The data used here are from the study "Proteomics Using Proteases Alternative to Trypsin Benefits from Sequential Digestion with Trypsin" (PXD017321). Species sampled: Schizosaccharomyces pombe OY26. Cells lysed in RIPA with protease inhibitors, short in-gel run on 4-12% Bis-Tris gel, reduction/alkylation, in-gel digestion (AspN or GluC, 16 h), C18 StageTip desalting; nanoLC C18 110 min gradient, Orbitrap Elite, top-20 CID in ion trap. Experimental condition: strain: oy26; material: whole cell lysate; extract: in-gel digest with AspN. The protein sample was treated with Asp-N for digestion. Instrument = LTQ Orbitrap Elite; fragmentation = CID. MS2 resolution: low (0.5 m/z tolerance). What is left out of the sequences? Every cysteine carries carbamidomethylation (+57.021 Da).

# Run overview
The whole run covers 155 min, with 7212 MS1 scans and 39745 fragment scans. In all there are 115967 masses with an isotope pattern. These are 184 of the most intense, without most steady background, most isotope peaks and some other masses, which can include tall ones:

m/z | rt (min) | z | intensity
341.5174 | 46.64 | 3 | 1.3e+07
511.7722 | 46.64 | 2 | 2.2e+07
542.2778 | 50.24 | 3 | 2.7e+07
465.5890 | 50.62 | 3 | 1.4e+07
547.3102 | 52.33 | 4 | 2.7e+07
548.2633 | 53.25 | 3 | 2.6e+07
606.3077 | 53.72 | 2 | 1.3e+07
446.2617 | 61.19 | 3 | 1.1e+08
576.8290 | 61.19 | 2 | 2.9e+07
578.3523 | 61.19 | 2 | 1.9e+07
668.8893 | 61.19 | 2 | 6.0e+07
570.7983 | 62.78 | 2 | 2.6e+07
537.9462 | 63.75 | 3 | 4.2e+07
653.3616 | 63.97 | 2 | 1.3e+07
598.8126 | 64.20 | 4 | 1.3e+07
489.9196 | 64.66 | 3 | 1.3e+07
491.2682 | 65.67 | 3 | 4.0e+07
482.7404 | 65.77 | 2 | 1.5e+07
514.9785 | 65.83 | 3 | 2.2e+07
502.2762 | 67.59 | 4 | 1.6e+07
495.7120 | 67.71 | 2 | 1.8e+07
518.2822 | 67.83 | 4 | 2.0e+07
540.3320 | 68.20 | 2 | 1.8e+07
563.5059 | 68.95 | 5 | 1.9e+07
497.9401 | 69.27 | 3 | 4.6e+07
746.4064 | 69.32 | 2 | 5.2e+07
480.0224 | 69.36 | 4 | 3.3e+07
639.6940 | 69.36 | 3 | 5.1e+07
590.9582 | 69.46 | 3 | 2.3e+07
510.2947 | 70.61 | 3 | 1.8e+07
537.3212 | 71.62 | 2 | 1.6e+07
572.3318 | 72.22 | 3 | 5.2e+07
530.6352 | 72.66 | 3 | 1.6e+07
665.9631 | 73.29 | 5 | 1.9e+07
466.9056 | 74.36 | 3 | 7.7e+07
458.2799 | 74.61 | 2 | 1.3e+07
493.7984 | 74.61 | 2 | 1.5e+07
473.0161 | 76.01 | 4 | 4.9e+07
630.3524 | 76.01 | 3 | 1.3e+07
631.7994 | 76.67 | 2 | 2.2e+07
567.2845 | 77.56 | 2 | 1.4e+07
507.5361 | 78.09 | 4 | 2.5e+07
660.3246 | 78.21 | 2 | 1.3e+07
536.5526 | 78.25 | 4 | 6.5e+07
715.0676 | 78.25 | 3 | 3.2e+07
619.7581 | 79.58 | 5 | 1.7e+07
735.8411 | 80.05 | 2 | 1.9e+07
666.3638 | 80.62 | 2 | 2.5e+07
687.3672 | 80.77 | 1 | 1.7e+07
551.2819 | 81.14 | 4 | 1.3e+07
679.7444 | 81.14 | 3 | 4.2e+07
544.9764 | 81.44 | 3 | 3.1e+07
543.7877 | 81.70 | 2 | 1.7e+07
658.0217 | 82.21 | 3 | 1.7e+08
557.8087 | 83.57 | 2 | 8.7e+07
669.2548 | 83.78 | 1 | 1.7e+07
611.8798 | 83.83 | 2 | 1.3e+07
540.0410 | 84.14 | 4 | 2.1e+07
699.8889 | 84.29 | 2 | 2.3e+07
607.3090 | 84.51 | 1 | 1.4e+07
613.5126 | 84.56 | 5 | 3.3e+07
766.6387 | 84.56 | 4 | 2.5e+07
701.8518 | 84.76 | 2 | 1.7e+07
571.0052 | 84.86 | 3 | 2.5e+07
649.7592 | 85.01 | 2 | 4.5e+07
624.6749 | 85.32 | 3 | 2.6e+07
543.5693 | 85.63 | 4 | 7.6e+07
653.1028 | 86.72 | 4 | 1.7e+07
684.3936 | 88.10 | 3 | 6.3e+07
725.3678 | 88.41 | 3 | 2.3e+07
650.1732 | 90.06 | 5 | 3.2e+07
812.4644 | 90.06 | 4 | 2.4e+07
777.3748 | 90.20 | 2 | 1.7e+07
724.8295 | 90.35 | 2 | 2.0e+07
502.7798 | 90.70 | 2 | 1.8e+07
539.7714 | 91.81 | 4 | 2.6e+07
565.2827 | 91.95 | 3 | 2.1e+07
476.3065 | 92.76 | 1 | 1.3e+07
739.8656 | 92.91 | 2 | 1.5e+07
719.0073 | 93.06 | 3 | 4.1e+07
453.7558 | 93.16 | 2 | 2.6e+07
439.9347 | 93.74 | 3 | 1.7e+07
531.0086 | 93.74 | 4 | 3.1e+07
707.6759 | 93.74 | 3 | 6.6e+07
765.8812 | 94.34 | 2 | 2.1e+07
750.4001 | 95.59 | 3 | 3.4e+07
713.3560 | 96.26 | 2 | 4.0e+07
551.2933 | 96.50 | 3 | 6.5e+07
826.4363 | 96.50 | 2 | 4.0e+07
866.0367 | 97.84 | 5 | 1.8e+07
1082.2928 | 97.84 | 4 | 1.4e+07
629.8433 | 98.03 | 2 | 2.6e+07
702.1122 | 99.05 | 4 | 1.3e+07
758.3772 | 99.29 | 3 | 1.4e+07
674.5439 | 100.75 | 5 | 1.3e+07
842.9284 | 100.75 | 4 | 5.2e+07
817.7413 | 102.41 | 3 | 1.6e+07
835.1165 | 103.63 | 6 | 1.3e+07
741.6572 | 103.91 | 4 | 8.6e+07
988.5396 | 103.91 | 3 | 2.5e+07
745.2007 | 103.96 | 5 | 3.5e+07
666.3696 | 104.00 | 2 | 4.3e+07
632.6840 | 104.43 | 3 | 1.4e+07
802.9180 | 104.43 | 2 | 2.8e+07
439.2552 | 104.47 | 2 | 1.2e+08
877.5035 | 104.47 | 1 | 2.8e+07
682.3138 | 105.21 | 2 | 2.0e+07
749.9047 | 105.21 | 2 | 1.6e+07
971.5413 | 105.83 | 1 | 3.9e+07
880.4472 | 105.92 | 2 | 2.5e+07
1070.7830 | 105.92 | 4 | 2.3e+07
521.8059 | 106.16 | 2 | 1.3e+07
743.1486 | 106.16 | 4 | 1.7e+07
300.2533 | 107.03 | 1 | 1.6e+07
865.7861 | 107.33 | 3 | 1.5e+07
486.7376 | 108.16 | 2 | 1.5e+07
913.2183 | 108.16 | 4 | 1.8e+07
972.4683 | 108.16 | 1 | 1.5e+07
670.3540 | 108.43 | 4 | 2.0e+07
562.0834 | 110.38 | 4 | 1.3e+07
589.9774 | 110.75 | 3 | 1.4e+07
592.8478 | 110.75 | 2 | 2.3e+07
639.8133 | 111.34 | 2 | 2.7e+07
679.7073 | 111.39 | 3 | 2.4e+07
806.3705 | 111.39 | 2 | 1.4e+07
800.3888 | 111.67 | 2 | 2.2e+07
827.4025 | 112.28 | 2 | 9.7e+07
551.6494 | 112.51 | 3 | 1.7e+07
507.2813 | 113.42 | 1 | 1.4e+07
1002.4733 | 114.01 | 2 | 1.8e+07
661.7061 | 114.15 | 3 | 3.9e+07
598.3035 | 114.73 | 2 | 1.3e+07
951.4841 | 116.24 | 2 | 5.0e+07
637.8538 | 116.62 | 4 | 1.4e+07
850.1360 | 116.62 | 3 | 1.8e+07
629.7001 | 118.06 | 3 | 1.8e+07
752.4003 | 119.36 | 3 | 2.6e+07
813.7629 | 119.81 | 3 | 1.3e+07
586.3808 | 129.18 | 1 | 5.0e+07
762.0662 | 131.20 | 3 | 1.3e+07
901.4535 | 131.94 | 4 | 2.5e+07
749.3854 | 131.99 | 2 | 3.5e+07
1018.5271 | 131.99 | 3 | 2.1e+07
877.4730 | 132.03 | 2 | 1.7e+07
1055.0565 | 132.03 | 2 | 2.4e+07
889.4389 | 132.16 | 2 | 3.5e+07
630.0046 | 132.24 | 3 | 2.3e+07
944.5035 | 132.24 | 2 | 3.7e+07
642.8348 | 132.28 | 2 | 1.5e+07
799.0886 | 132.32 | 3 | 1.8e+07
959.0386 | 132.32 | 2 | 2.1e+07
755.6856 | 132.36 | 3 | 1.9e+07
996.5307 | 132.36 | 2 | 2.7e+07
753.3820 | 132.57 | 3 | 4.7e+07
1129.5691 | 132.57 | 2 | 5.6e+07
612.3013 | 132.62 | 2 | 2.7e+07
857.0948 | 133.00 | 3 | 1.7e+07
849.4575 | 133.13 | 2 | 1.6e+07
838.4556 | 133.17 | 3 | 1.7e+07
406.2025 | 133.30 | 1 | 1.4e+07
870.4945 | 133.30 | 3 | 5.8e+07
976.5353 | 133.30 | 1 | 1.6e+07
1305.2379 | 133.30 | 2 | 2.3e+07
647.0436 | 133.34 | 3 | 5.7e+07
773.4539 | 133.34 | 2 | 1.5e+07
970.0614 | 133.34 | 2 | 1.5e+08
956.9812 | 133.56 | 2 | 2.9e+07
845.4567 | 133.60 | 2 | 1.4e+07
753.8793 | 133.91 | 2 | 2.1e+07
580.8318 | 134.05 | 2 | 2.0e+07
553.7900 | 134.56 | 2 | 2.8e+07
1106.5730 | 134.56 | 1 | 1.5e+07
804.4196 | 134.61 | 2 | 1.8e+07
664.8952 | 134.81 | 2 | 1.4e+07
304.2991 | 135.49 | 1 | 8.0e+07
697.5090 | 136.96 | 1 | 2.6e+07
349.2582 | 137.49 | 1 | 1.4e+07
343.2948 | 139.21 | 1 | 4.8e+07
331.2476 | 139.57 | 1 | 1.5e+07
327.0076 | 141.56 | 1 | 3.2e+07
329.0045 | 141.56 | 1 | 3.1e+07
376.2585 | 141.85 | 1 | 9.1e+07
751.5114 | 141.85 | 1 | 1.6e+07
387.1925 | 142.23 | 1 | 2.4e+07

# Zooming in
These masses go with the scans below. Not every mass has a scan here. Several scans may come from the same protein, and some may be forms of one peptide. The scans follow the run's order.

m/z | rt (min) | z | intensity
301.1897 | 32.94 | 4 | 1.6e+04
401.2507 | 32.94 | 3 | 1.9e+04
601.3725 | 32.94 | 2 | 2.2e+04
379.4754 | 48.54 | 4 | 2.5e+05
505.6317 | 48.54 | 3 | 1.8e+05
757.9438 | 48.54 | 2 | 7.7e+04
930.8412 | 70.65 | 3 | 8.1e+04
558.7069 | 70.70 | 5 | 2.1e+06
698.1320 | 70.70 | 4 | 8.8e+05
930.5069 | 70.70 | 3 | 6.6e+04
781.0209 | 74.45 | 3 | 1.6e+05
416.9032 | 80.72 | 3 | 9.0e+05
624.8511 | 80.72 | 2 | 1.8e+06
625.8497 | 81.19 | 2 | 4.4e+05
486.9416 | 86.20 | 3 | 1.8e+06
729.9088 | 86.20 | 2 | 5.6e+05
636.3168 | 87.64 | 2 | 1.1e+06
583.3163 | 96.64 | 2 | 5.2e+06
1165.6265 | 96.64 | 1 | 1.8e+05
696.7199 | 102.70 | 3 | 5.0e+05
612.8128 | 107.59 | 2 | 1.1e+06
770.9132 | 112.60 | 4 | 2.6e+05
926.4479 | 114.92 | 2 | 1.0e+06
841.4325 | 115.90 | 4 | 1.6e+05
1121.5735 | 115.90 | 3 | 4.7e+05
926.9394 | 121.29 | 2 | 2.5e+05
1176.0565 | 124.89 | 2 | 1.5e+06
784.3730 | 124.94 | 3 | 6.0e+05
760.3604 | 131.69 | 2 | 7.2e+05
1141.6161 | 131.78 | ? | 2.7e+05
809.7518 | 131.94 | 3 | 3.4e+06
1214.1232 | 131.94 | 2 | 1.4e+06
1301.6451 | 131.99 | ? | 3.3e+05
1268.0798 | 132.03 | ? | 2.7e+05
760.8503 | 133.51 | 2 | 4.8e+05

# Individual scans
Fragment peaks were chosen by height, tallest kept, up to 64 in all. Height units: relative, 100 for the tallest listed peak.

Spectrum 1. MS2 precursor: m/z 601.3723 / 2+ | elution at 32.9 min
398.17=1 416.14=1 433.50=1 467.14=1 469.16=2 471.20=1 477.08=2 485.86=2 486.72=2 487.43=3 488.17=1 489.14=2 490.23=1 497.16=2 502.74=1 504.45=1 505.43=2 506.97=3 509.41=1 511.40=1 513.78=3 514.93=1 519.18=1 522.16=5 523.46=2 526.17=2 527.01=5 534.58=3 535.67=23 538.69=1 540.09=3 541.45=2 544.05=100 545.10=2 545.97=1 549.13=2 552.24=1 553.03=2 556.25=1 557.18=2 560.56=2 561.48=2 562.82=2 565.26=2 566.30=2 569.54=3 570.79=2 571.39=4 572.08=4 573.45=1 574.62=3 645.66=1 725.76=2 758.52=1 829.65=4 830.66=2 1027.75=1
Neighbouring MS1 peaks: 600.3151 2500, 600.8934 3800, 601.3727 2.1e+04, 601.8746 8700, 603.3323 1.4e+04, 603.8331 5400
Ion assignments: y9-NH3++ 535.67 | y9++ 544.05 | y7+ 829.65 | y7+ isotope 830.66
Candidate sequences:
1. DTRALTKKIR (prob. 0.99)
Source protein: Multifunctional protein ura1 (ura1, Q09794)

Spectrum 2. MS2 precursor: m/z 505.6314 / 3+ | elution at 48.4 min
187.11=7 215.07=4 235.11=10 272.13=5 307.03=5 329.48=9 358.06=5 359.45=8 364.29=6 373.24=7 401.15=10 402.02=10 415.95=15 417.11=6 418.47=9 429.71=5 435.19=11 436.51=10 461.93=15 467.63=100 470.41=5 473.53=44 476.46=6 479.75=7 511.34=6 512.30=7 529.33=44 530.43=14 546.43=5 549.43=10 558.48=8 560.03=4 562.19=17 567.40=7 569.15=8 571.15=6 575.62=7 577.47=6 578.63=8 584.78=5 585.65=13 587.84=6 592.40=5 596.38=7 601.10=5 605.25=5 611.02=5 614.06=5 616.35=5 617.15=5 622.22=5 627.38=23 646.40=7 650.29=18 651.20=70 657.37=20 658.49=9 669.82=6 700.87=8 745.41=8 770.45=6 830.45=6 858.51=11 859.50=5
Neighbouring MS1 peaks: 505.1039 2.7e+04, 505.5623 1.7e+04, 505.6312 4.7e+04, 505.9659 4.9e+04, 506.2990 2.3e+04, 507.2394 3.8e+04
Ion assignments: a2+ 235.11 | y2+ 272.13 | b6++ 373.24 | y3+ 401.15 | y10+++ 418.47 | y7++ 435.19 | y11+++ or b11+++ 467.63 | y4+ 529.33 | y4+ isotope 530.43 | y9++ 577.47 | y10++ 627.38 | b5+ 646.40 | y5+ 657.37 | y5+ isotope 658.49 | b6+ 745.41 | y6+ 770.45 | b7+ 858.51 | b7+ isotope 859.50
Candidate sequences:
1. DFVRKVIKQERP (prob. 0.99)
Source protein: Multifunctional protein ura1 (ura1, Q09794)

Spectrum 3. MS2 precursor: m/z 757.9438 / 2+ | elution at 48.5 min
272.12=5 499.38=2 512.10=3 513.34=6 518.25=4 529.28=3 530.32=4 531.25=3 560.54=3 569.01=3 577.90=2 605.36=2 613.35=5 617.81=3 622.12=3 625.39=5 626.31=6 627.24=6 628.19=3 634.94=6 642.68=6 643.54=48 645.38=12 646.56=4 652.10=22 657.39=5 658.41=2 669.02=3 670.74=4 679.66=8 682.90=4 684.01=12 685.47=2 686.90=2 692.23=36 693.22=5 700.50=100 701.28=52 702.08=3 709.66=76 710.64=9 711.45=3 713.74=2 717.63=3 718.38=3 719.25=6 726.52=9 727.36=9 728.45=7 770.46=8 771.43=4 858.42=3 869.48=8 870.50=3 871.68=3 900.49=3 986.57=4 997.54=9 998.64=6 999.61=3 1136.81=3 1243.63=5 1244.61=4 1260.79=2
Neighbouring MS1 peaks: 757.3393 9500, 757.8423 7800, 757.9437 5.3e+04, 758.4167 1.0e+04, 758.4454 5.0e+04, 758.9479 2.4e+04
Same neutral mass as scan 2, at another charge and at about the same time. The peaks in common include scan 2's b7+, y2+, y4+, y5+ and y6+.
Ion assignments: y2+ 272.12 | b4+ 518.25 | y4+ 529.28 | y5+ 657.39 | y5+ isotope 658.41 | y11++ or b11++ 700.50 | y6+ 770.46 | y6+ isotope 771.43 | b7+ 858.42 | y7+ 869.48 | y7+ isotope 870.50 | b8+ 986.57 | y8+ 997.54 | y8+ isotope 998.64 | b10+ 1243.63 | b10+ isotope 1244.61
Candidate sequences:
1. DFVRKVIKQERP (prob. 0.99)
Source protein: Multifunctional protein ura1 (ura1, Q09794)

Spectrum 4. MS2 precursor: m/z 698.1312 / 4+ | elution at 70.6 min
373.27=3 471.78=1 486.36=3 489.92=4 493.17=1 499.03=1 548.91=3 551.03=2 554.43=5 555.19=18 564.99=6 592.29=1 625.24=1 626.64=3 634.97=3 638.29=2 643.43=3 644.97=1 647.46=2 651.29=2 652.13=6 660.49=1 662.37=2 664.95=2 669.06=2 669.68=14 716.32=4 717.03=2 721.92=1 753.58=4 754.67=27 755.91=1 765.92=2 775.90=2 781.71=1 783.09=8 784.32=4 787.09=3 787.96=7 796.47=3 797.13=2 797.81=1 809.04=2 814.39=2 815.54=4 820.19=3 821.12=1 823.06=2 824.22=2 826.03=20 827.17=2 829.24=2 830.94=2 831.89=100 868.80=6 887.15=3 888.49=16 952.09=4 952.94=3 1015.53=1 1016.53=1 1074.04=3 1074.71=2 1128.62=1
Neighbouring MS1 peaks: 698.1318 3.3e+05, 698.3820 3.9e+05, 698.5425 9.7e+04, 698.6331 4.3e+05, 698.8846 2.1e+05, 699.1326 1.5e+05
Ion assignments: b10++ 564.99 | b6+ 643.43 | y13++ 754.67 | y14++ 783.09 | y22+++ 826.03 | y15++ 831.89 | y17++ 952.09 | y19++ 1074.04
Candidate sequences:
1. DAKSLQPFKLPGGTIEENRSRHPLV (prob. 0.99)
Source protein: Multifunctional protein ura1 (ura1, Q09794)

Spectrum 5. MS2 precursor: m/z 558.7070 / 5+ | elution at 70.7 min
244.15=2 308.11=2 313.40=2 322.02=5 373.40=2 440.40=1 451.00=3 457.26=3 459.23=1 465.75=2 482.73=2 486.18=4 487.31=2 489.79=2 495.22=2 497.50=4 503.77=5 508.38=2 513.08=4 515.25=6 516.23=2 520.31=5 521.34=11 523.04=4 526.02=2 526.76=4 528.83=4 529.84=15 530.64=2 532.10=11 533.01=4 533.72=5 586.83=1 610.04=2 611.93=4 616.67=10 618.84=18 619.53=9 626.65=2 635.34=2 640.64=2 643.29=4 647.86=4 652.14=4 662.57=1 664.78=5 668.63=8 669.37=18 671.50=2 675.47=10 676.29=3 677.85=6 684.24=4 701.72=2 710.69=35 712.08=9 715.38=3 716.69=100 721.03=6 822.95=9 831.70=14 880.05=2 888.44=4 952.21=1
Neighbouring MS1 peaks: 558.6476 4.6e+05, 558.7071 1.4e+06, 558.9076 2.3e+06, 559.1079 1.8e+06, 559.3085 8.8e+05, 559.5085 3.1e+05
Ion assignments: b5+ 515.25 | b5+ isotope 516.23 | y10++ 618.84 | b6+ 643.29 | y11++ 675.47 | y19-H2O+++ 710.69 | b14-H2O++ 712.08 | y19+++ 716.69 | b14++ 721.03 | y15++ 831.70
Candidate sequences:
1. DAKSLQPFKLPGGTIEENRSRHPLV (prob. 0.90)
Source protein: Multifunctional protein ura1 (ura1, Q09794)

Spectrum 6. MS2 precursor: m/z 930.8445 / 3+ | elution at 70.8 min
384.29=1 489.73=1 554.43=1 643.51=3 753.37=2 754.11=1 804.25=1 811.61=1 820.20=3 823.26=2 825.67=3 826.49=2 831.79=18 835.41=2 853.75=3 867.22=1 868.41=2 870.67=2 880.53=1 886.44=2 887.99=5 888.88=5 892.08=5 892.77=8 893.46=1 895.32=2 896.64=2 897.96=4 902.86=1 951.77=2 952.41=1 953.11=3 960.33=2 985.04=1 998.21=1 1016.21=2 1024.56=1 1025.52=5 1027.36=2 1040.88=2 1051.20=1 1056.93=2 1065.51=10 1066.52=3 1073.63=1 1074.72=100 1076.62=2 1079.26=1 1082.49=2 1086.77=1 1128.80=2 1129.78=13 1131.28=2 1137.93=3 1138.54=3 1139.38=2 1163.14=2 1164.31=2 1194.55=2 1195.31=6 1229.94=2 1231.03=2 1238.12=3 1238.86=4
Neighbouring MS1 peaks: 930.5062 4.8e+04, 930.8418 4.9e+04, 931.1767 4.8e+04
Ion assignments: b6+ 643.51 | y15++ 831.79 | y16++ 887.99 | y18++ 1025.52 | y19-H2O++ or y19-NH3++ 1065.51 | b10+ 1128.80 | y22++ 1238.12
Candidate sequences:
1. DAKSLQPFKLPGGTIEENRSRHPLV picked at isotope +1 (prob. 0.98)
Source protein: Multifunctional protein ura1 (ura1, Q09794)

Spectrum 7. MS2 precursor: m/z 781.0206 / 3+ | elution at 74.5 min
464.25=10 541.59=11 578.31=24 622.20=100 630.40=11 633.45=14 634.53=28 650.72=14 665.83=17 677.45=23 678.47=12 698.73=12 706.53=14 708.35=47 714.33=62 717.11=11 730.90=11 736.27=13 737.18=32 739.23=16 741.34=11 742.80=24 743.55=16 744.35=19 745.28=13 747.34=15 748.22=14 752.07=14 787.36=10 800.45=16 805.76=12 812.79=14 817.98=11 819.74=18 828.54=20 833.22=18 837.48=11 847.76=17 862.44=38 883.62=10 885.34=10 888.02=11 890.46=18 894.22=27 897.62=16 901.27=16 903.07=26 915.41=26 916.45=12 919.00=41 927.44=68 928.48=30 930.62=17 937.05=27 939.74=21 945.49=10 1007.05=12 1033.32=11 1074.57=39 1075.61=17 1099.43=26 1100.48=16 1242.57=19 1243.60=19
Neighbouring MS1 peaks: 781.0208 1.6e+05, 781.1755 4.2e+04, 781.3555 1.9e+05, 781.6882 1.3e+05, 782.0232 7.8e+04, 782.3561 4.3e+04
Ion assignments: y4+ 464.25 | y5+ 578.31 | y11++ 622.20 | b12++ 634.53 | y6+ 677.45 | y6+ isotope 678.47 | y13++ 714.33 | y7-NH3+ 747.34 | b7+ or y15-H2O++ 828.54 | y15++ 837.48 | y16++ 888.02 | b8+ 915.41 | b8+ isotope 916.45 | y8+ 927.44 | y8+ isotope 928.48 | b17-H2O++ 930.62 | b17++ 939.74 | y9+ 1074.57 | y9+ isotope 1075.61 | b10+ 1099.43 | b10+ isotope 1100.48 | y11+ 1242.57 | y11+ isotope 1243.60
Candidate sequences:
1. DPKEPTCSPSPAFYSVNGEMK (prob. 0.99)
Source protein: Multifunctional protein ura1 (ura1, Q09794)

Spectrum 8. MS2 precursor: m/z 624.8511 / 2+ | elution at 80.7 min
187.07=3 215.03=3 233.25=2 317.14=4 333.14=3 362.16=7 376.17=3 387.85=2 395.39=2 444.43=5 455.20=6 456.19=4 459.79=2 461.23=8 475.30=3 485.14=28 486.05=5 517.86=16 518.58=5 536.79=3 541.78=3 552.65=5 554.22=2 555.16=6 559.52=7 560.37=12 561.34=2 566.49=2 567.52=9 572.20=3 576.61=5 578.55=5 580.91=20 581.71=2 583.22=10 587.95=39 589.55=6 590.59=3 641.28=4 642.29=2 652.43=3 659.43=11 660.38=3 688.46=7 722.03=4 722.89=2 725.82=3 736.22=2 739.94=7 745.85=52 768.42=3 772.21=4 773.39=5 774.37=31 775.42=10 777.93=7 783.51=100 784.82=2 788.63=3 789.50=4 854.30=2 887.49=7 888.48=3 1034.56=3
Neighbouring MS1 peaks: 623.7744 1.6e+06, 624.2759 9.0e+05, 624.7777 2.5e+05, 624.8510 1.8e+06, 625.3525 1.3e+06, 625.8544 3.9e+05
Ion assignments: a2+ 187.07 | b2+ 215.03 | y3+ 333.14 | b3+ 362.16 | y4+ 461.23 | b4+ 475.30 | y9++ 517.86 | y5+ 560.37 | y5+ isotope 561.34 | y10++ 567.52 | b5-H2O+ 572.20 | y6+ 659.43 | y6+ isotope 660.38 | y7+ 774.37 | y7+ isotope 775.42 | y8+ 887.49 | y9+ 1034.56
Candidate sequences:
1. DVFIDVVKRSA (prob. 0.99)
Source protein: Multifunctional protein ura1 (ura1, Q09794)

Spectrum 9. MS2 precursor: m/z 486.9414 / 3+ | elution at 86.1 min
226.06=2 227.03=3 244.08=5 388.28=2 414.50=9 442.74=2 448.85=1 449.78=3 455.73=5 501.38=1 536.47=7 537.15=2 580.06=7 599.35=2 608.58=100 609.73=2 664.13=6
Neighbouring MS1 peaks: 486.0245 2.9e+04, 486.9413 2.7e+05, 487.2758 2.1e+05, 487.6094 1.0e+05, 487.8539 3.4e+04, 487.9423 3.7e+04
Ion assignments: b2-H2O+ 226.06 | b2-NH3+ 227.03 | b2+ 244.08 | y7++ or b8-H2O++ 414.50 | y10++ 580.06 | y11++ 608.58
Candidate sequences:
1. DQGSMLGRLLIQK (prob. 0.99)
Source protein: Multifunctional protein ura1 (ura1, Q09794)

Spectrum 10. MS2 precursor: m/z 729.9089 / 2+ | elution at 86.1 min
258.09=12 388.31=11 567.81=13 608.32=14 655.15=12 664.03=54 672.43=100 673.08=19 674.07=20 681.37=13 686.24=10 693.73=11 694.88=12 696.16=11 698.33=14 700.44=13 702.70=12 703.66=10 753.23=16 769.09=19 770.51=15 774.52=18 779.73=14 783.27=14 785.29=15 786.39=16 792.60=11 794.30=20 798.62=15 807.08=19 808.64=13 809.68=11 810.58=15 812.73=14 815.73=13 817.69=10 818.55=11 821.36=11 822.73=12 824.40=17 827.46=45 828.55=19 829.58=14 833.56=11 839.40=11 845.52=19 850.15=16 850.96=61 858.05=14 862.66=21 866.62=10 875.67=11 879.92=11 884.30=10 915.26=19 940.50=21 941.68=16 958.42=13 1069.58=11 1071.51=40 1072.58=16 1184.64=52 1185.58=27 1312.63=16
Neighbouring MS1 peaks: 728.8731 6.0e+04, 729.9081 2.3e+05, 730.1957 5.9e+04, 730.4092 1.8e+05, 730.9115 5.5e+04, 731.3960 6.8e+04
Ion assignments: y2-NH3+ 258.09 | y3+ 388.31 | y11++ 608.32 | y12++ 672.43 | y6+ 770.51 | y7+ 827.46 | y7+ isotope 828.55 | b8+ 845.52 | y8+ 940.50 | y8+ isotope 941.68 | b9+ 958.42 | y9+ or b10+ 1071.51 | b11+ 1184.64 | b11+ isotope 1185.58 | b12+ 1312.63
Candidate sequences:
1. DQGSMLGRLLIQK (prob. 0.99)
Source protein: Multifunctional protein ura1 (ura1, Q09794)

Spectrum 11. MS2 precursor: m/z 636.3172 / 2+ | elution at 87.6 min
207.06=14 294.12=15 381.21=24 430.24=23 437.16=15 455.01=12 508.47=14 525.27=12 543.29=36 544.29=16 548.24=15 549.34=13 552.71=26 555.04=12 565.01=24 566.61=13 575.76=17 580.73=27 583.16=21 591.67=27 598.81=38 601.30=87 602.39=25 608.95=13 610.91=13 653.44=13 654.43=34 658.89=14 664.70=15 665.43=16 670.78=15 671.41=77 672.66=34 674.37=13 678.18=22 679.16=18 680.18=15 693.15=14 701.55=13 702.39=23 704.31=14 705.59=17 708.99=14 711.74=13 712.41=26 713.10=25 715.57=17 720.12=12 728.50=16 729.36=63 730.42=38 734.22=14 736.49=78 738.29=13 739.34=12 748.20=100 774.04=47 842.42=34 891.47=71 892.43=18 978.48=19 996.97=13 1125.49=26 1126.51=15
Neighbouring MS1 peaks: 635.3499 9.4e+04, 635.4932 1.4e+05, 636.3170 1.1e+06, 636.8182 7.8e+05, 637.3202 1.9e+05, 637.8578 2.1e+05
Ion assignments: y3+ 294.12 | y4+ 381.21 | b4+ 430.24 | b5-H2O+ 525.27 | b5+ 543.29 | y5+ 544.29 | y6+ 601.30 | y6+ isotope 602.39 | b6-H2O+ 653.44 | b6+ 671.41 | b7+ 728.50 | y7+ 729.36 | y7+ isotope 730.42 | y8+ 842.42 | b8+ 891.47 | b8+ isotope 892.43 | b9+ 978.48 | b10+ 1125.49 | b10+ isotope 1126.51
Candidate sequences:
1. DKSVLQGYSFGA (prob. 0.99)
Source protein: Multifunctional protein ura1 (ura1, Q09794)

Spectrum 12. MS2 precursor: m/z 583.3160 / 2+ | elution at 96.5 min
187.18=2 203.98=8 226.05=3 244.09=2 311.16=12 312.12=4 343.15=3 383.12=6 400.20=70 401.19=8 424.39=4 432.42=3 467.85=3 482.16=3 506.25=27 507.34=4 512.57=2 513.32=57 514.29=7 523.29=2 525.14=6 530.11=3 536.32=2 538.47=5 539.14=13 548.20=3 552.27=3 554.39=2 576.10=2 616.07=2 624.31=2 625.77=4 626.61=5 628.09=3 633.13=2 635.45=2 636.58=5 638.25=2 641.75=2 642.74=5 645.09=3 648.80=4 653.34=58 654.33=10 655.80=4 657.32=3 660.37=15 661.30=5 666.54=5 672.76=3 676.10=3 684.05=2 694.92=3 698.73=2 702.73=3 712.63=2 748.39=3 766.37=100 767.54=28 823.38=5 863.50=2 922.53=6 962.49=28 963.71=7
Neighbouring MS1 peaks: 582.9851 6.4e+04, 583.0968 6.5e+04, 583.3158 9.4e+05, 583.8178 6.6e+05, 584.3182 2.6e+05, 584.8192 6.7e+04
Ion assignments: b2-H2O+ 226.05 | b2+ 244.09 | b3+ 343.15 | y4+ 400.20 | y4+ isotope 401.19 | b4+ 506.25 | b4+ isotope 507.34 | y5+ 513.32 | y5+ isotope 514.29 | b9++ 539.14 | b5+ 653.34 | b5+ isotope 654.33 | y6+ 660.37 | y6+ isotope 661.30 | b6-H2O+ 748.39 | b6+ 766.37 | b6+ isotope 767.54 | y7+ 823.38 | b7+ 863.50 | y8+ 922.53 | b8+ 962.49
Candidate sequences:
1. DKVYFLPVNA (prob. 0.99)
Source protein: Multifunctional protein ura1 (ura1, Q09794)

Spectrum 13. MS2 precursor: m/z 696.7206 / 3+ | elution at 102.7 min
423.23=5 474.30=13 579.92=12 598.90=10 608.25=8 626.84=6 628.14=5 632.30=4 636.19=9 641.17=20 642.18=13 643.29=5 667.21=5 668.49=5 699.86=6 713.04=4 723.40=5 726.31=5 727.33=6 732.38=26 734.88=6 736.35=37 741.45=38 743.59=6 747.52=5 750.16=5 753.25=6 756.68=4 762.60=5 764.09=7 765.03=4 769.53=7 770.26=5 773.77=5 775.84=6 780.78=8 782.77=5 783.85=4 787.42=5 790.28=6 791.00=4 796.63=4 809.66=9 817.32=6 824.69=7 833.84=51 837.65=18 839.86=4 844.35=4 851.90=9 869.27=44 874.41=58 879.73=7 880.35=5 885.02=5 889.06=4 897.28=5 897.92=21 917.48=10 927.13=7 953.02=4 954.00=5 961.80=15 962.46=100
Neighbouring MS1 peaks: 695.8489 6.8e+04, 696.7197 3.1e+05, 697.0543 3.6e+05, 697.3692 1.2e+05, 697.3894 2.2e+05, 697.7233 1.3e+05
Ion assignments: y4+ 423.23 | b18+++ 579.92 | b19+++ 598.90 | y6+ 608.25 | b13++ 641.17 | b7+ 796.63 | b17++ 833.84 | b18++ 869.27 | b19++ 897.92 | b20++ 962.46
Candidate sequences:
1. DAKRVLILGSGGLSIGQAGEF (prob. 0.90)
Source protein: Multifunctional protein ura1 (ura1, Q09794)

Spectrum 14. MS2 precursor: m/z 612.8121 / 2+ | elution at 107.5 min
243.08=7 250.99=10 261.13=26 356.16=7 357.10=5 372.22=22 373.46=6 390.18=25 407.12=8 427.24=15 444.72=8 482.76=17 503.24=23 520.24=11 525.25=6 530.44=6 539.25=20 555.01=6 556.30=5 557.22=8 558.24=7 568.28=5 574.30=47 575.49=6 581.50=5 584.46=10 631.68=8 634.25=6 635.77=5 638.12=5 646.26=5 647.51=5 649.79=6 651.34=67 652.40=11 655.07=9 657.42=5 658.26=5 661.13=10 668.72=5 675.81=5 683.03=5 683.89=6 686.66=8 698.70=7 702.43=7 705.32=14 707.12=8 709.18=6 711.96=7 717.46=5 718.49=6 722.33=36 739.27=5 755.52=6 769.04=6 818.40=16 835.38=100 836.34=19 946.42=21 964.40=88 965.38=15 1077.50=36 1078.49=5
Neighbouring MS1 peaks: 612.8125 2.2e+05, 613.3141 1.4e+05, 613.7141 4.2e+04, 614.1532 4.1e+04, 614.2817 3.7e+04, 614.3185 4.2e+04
Ion assignments: y2-H2O+ 243.08 | a2+ 250.99 | y2+ 261.13 | y3-H2O+ 372.22 | y3+ or b3-NH3+ 390.18 | b3+ 407.12 | b8++ 482.76 | y4+ or b4-NH3+ 503.24 | b4+ 520.24 | b9++ 539.25 | y5-H2O+ 556.30 | y5+ 574.30 | y5+ isotope 575.49 | b5-NH3+ 634.25 | b5+ 651.34 | b5+ isotope 652.40 | y6+ 705.32 | b6+ 722.33 | y7+ 818.40 | b7+ 835.38 | b7+ isotope 836.34 | y8+ or b8-H2O+ 946.42 | b8+ 964.40 | b8+ isotope 965.38 | b9+ 1077.50 | b9+ isotope 1078.49
Candidate sequences:
1. DYKLMALELE (prob. 0.99)
Source protein: Multifunctional protein ura1 (ura1, Q09794)

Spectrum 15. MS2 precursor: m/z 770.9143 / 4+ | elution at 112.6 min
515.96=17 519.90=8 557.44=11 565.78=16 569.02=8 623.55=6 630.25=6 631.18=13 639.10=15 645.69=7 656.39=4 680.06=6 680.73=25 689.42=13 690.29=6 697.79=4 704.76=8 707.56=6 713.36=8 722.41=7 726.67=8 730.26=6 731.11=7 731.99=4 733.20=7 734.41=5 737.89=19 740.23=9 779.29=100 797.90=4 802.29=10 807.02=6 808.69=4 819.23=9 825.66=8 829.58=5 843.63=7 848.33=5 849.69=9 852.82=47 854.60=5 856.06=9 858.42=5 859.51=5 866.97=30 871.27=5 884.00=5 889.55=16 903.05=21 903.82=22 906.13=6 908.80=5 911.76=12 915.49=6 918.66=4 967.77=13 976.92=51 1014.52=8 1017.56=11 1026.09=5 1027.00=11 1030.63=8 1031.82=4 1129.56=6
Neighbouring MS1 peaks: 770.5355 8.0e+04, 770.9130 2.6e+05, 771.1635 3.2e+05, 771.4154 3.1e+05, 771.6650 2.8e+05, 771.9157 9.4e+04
Ion assignments: b9++ 515.96 | y14+++ 519.90 | y4+ 557.44 | b11++ 639.10 | b12++ 689.42 | y14++ 779.29 | y15++ 852.82 | b16++ 911.76 | y17++ 976.92 | y18++ 1026.09 | b9+ 1030.63 | b9+ isotope 1031.82 | b10+ 1129.56
Candidate sequences:
1. DPSYRGQILVFTFPTVGNYGVPDRRIL (prob. 0.90)
Source protein: Multifunctional protein ura1 (ura1, Q09794)

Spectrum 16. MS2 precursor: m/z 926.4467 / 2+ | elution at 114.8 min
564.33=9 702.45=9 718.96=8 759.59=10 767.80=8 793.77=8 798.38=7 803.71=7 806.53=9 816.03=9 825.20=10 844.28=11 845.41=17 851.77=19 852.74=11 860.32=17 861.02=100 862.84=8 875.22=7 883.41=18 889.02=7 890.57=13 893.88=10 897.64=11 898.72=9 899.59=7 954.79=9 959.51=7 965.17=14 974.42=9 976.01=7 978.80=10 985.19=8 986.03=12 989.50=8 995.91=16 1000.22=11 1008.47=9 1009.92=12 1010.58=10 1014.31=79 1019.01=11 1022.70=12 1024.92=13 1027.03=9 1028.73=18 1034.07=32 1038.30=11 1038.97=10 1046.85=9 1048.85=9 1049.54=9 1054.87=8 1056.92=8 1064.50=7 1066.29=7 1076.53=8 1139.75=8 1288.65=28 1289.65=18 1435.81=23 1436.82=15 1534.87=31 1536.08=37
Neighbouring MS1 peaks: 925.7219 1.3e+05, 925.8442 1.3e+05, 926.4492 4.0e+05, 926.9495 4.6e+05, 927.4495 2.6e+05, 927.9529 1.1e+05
Ion assignments: y5+ 564.33 | y7+ 806.53 | b12+ 1288.65 | b12+ isotope 1289.65 | b13+ 1435.81 | b13+ isotope 1436.82 | b14+ 1534.87
Candidate sequences:
1. DASSLSNGWKELFVNAN (prob. 0.90)
Source protein: Multifunctional protein ura1 (ura1, Q09794)

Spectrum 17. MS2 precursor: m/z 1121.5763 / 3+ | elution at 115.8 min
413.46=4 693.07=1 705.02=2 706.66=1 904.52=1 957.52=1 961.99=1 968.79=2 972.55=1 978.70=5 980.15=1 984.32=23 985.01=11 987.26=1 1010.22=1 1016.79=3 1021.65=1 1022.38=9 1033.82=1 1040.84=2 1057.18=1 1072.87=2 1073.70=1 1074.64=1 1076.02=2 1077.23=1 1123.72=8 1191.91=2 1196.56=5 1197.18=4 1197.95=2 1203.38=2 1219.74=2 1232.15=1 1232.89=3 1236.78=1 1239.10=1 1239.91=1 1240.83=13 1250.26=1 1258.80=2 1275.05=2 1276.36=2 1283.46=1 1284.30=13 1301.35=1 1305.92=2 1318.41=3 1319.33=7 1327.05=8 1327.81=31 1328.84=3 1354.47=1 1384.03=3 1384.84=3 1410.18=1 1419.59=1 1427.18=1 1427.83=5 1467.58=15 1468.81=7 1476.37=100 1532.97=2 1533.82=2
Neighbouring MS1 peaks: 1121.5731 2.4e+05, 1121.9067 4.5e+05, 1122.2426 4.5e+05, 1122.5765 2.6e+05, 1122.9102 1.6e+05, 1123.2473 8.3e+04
Ion assignments: b4+ 413.46 | y18++ 968.79 | y28+++ 984.32 | y22++ 1196.56 | y11+ 1219.74 | y26++ 1384.03 | b14+ 1427.83
Candidate sequences:
1. [+42.0106]-SGLLPSLSSSFPLVQSEALGMPRTHGPKPSEN (prob. 0.90)
Source protein: Multifunctional protein ura1 (ura1, Q09794)

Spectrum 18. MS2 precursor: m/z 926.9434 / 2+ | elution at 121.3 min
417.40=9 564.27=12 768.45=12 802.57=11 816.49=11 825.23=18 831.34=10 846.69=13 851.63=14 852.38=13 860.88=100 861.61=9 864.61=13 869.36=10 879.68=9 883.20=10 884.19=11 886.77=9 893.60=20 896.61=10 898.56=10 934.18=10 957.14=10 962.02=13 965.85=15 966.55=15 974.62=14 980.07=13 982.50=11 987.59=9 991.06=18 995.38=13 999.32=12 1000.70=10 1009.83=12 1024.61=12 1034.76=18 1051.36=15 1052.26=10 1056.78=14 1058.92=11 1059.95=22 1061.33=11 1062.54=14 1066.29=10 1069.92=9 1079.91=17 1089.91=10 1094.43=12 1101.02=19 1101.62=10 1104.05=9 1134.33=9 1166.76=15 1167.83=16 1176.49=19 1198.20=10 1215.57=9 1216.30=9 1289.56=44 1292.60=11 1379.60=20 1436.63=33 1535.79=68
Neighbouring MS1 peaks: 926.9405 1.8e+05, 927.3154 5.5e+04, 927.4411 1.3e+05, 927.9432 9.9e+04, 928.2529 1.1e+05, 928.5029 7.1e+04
Ion assignments: y5+ 564.27 | b16++ 860.88 | y16++ 869.36 | b11+ 1176.49 | b12+ 1289.56 | y11+ 1292.60 | y12+ 1379.60 | b13+ 1436.63 | b14+ 1535.79
Candidate sequences:
1. DASSLSN[+0.9840]GWKELFVNAN (prob. 0.98)
Source protein: Multifunctional protein ura1 (ura1, Q09794)

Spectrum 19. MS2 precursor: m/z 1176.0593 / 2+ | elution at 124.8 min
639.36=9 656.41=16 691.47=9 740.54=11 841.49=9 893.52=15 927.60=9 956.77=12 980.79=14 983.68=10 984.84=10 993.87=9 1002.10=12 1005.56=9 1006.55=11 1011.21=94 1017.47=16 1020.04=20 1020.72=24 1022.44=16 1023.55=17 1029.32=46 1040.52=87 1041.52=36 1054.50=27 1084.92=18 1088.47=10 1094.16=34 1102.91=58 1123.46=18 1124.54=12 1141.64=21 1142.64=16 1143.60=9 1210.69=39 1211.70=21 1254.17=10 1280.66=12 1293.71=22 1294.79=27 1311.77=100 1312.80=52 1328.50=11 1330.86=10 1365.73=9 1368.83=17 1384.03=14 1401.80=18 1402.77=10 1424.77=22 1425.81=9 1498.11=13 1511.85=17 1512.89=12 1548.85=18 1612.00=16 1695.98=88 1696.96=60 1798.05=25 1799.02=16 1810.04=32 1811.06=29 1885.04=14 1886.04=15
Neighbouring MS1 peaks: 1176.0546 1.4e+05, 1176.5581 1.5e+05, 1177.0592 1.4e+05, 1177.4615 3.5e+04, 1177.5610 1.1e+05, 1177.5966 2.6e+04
Ion assignments: b6-NH3+ 639.36 | b6+ 656.41 | y6+ 740.54 | b9+ 927.60 | y8+ 983.68 | b10-NH3+ or y9-NH3+ 1023.55 | b20++ 1029.32 | y9+ or b10+ 1040.52 | b21++ 1102.91 | b11+ 1141.64 | b11+ isotope 1142.64 | y11+ 1210.69 | y11+ isotope 1211.70 | b13-H2O+ or y12-H2O+ 1293.71 | b13-NH3+ or y12-NH3+ 1294.79 | y12+ 1311.77 | y12+ isotope 1312.80 | b14+ 1368.83 | y13+ 1424.77 | y13+ isotope 1425.81 | y14+ 1511.85 | y14+ isotope 1512.89 | b16+ 1612.00 | y16+ 1695.98 | y16+ isotope 1696.96 | b17+ 1798.05 | b17+ isotope 1799.02 | y17+ 1810.04 | y17+ isotope 1811.06 | b18+ 1885.04 | b18+ isotope 1886.04
Candidate sequences:
1. DESPINPSSITGLGKDWSTAFE (prob. 0.99)
Source protein: Multifunctional protein ura1 (ura1, Q09794)

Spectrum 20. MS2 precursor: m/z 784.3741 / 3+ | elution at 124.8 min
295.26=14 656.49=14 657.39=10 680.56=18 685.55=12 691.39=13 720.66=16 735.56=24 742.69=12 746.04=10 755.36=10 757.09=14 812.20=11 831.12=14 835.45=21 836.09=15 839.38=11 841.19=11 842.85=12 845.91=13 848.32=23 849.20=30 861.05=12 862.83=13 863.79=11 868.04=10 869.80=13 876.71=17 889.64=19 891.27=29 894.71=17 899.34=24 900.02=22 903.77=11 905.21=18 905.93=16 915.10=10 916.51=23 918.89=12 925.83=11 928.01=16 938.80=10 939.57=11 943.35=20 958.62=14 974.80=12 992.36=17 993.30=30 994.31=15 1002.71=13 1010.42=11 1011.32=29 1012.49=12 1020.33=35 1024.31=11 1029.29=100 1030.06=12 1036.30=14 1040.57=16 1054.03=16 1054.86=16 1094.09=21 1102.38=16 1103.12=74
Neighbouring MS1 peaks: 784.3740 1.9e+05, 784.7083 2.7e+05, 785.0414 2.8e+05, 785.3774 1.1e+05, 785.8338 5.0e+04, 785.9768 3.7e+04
Ion assignments: y2+ 295.26 | y16++ 848.32 | b17++ or a9+ 899.34 | b19++ 993.30 | y19++ 1010.42 | b20-H2O++ 1020.33 | b20++ 1029.29 | b10+ or y9+ 1040.57 | y20++ 1054.03
Candidate sequences:
1. DESPINPSSITGLGKDWSTAFE (prob. 0.90)
Source protein: Multifunctional protein ura1 (ura1, Q09794)

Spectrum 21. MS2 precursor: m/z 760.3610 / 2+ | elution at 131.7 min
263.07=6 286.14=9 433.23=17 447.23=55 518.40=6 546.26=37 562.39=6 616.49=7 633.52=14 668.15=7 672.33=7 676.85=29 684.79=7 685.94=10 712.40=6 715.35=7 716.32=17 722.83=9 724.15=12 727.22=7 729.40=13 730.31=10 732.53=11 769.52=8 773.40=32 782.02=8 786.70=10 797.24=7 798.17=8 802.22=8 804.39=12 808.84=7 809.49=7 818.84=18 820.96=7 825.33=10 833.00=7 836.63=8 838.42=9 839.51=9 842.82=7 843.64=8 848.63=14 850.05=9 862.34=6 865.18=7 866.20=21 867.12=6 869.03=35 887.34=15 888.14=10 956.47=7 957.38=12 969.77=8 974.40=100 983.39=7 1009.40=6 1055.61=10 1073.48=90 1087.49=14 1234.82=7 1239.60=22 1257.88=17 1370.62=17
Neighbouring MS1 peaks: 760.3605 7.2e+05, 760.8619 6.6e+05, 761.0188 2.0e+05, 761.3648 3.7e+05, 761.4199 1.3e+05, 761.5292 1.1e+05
Ion assignments: y2+ 263.07 | b3+ 286.14 | b4+ 433.23 | y4+ 447.23 | a5+ 518.40 | b5+ 546.26 | y5+ 562.39 | y7+ 716.32 | b7-H2O+ 729.40 | y8+ 773.40 | b8+ 804.39 | y9+ 887.34 | y9+ isotope 888.14 | y10-H2O+ 956.47 | y10-NH3+ 957.38 | y10+ 974.40 | b11+ 1073.48 | y11+ 1087.49 | b13-H2O+ 1239.60 | b14+ 1370.62
Candidate sequences:
1. DGLFISNGPGDPSLM (prob. 0.99)
Source protein: Multifunctional protein ura1 (ura1, Q09794)

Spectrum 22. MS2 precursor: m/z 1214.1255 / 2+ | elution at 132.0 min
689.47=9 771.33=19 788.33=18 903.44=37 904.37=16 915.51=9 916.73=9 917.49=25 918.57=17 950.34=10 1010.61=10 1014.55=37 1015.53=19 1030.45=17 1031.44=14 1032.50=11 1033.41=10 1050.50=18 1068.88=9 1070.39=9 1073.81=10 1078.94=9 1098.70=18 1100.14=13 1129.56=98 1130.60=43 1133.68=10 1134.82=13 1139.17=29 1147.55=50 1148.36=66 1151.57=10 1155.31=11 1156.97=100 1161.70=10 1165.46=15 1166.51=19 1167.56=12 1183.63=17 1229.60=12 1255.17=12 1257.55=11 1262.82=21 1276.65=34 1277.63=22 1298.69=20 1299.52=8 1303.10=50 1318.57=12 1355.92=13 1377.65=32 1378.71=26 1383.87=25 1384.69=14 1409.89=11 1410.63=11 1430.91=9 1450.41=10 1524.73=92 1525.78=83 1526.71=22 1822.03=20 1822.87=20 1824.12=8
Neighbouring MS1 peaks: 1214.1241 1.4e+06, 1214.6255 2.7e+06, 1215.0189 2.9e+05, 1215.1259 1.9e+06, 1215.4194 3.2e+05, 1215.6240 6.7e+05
Compared with scan 15, the neutral mass is about 653.39 Da lighter. The peaks in common include that scan's b9+, b10+ and b12++.
Ion assignments: b12++ 689.47 | y9+ 903.44 | y9+ isotope 904.37 | b8+ 917.49 | b8+ isotope 918.57 | b9+ 1030.45 | b9+ isotope 1031.44 | y10+ 1050.50 | b10+ 1129.56 | b10+ isotope 1130.60 | y21-H2O++ or b21-H2O++ 1147.55 | y11+ 1151.57 | y21++ or b21++ 1156.97 | b11+ 1276.65 | b11+ isotope 1277.63 | y12+ 1298.69 | y12+ isotope 1299.52 | b12+ 1377.65 | b12+ isotope 1378.71 | b13+ 1524.73 | b13+ isotope 1525.78 | b16+ 1822.03 | b16+ isotope 1822.87
Candidate sequences:
1. DPSYRGQILVFTFPTVGNYGVP (prob. 0.90)
Source protein: Multifunctional protein ura1 (ura1, Q09794)

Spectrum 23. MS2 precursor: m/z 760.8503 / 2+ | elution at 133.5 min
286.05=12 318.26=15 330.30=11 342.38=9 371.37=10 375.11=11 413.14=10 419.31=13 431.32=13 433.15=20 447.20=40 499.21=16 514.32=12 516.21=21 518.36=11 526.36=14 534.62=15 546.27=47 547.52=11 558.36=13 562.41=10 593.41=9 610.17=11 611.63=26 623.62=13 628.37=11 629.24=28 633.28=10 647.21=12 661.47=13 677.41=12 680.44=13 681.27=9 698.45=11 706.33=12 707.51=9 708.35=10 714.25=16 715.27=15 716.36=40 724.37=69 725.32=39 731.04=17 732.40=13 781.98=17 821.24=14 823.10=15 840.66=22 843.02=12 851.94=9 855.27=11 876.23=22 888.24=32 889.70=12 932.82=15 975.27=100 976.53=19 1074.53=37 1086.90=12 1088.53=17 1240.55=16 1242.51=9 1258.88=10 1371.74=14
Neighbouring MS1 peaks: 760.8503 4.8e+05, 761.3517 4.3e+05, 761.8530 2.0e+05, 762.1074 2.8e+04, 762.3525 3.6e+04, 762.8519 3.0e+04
Relative to scan 21, this peptide measures about 0.98 Da heavier. The peaks in common include that scan's b3+, b4+, b5+, y4+, y5+ and y7+.
Ion assignments: b3+ 286.05 | b4+ 433.15 | y4+ 447.20 | a5+ 518.36 | b5+ 546.27 | y5+ 562.41 | b6+ 633.28 | y7+ 716.36 | y9+ 888.24 | y10+ 975.27 | b11+ 1074.53 | y11+ 1088.53 | b13-H2O+ 1240.55 | b14+ 1371.74
Candidate sequences:
1. DGLFISN[+0.9840]GPGDPSLM (prob. 0.98)
Source protein: Multifunctional protein ura1 (ura1, Q09794)

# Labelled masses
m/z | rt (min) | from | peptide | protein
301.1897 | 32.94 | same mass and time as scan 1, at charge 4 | DTRALTKKIR | ura1
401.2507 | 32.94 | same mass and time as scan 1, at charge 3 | DTRALTKKIR | ura1
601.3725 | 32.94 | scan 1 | DTRALTKKIR | ura1
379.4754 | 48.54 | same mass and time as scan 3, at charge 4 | DFVRKVIKQERP | ura1
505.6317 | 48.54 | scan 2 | DFVRKVIKQERP | ura1
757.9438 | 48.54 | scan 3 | DFVRKVIKQERP | ura1
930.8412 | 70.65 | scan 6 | DAKSLQPFKLPGGTIEENRSRHPLV picked at isotope +1 | ura1
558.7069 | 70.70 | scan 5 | DAKSLQPFKLPGGTIEENRSRHPLV | ura1
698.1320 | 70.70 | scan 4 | DAKSLQPFKLPGGTIEENRSRHPLV | ura1
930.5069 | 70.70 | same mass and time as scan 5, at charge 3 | DAKSLQPFKLPGGTIEENRSRHPLV | ura1
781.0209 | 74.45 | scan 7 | DPKEPTCSPSPAFYSVNGEMK | ura1
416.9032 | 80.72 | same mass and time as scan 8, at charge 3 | DVFIDVVKRSA | ura1
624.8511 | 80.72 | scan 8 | DVFIDVVKRSA | ura1
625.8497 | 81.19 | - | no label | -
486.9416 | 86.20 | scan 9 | DQGSMLGRLLIQK | ura1
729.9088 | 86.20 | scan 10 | DQGSMLGRLLIQK | ura1
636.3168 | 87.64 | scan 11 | DKSVLQGYSFGA | ura1
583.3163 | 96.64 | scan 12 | DKVYFLPVNA | ura1
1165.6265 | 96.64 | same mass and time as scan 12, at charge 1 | DKVYFLPVNA | ura1
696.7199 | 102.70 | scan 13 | DAKRVLILGSGGLSIGQAGEF | ura1
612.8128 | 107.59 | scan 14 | DYKLMALELE | ura1
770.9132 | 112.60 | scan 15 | DPSYRGQILVFTFPTVGNYGVPDRRIL | ura1
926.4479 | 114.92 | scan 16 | DASSLSNGWKELFVNAN | ura1
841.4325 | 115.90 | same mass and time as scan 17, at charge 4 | [+42.0106]-SGLLPSLSSSFPLVQSEALGMPRTHGPKPSEN | ura1
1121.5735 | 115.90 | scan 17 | [+42.0106]-SGLLPSLSSSFPLVQSEALGMPRTHGPKPSEN | ura1
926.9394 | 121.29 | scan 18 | DASSLSN[+0.9840]GWKELFVNAN | ura1
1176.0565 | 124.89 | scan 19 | DESPINPSSITGLGKDWSTAFE | ura1
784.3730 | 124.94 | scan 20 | DESPINPSSITGLGKDWSTAFE | ura1
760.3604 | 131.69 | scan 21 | DGLFISNGPGDPSLM | ura1
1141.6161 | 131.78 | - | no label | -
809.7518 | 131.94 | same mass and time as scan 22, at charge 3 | DPSYRGQILVFTFPTVGNYGVP | ura1
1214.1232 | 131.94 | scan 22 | DPSYRGQILVFTFPTVGNYGVP | ura1
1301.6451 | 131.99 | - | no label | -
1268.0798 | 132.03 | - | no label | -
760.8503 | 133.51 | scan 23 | DGLFISN[+0.9840]GPGDPSLM | ura1

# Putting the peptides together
- Scans 1, 2, 3, 4, 5, 6, 7, 8, 9, 10, 11, 12, 13, 14, 15, 16, 17, 18, 19, 20, 21, 22 and 23: 16 peptides of Multifunctional protein ura1 (ura1, Q09794). These scans cover residues 2-76, 99-125, 179-223, 302-316, 386-402, 437-493 and 529-550 of its 2244 residues.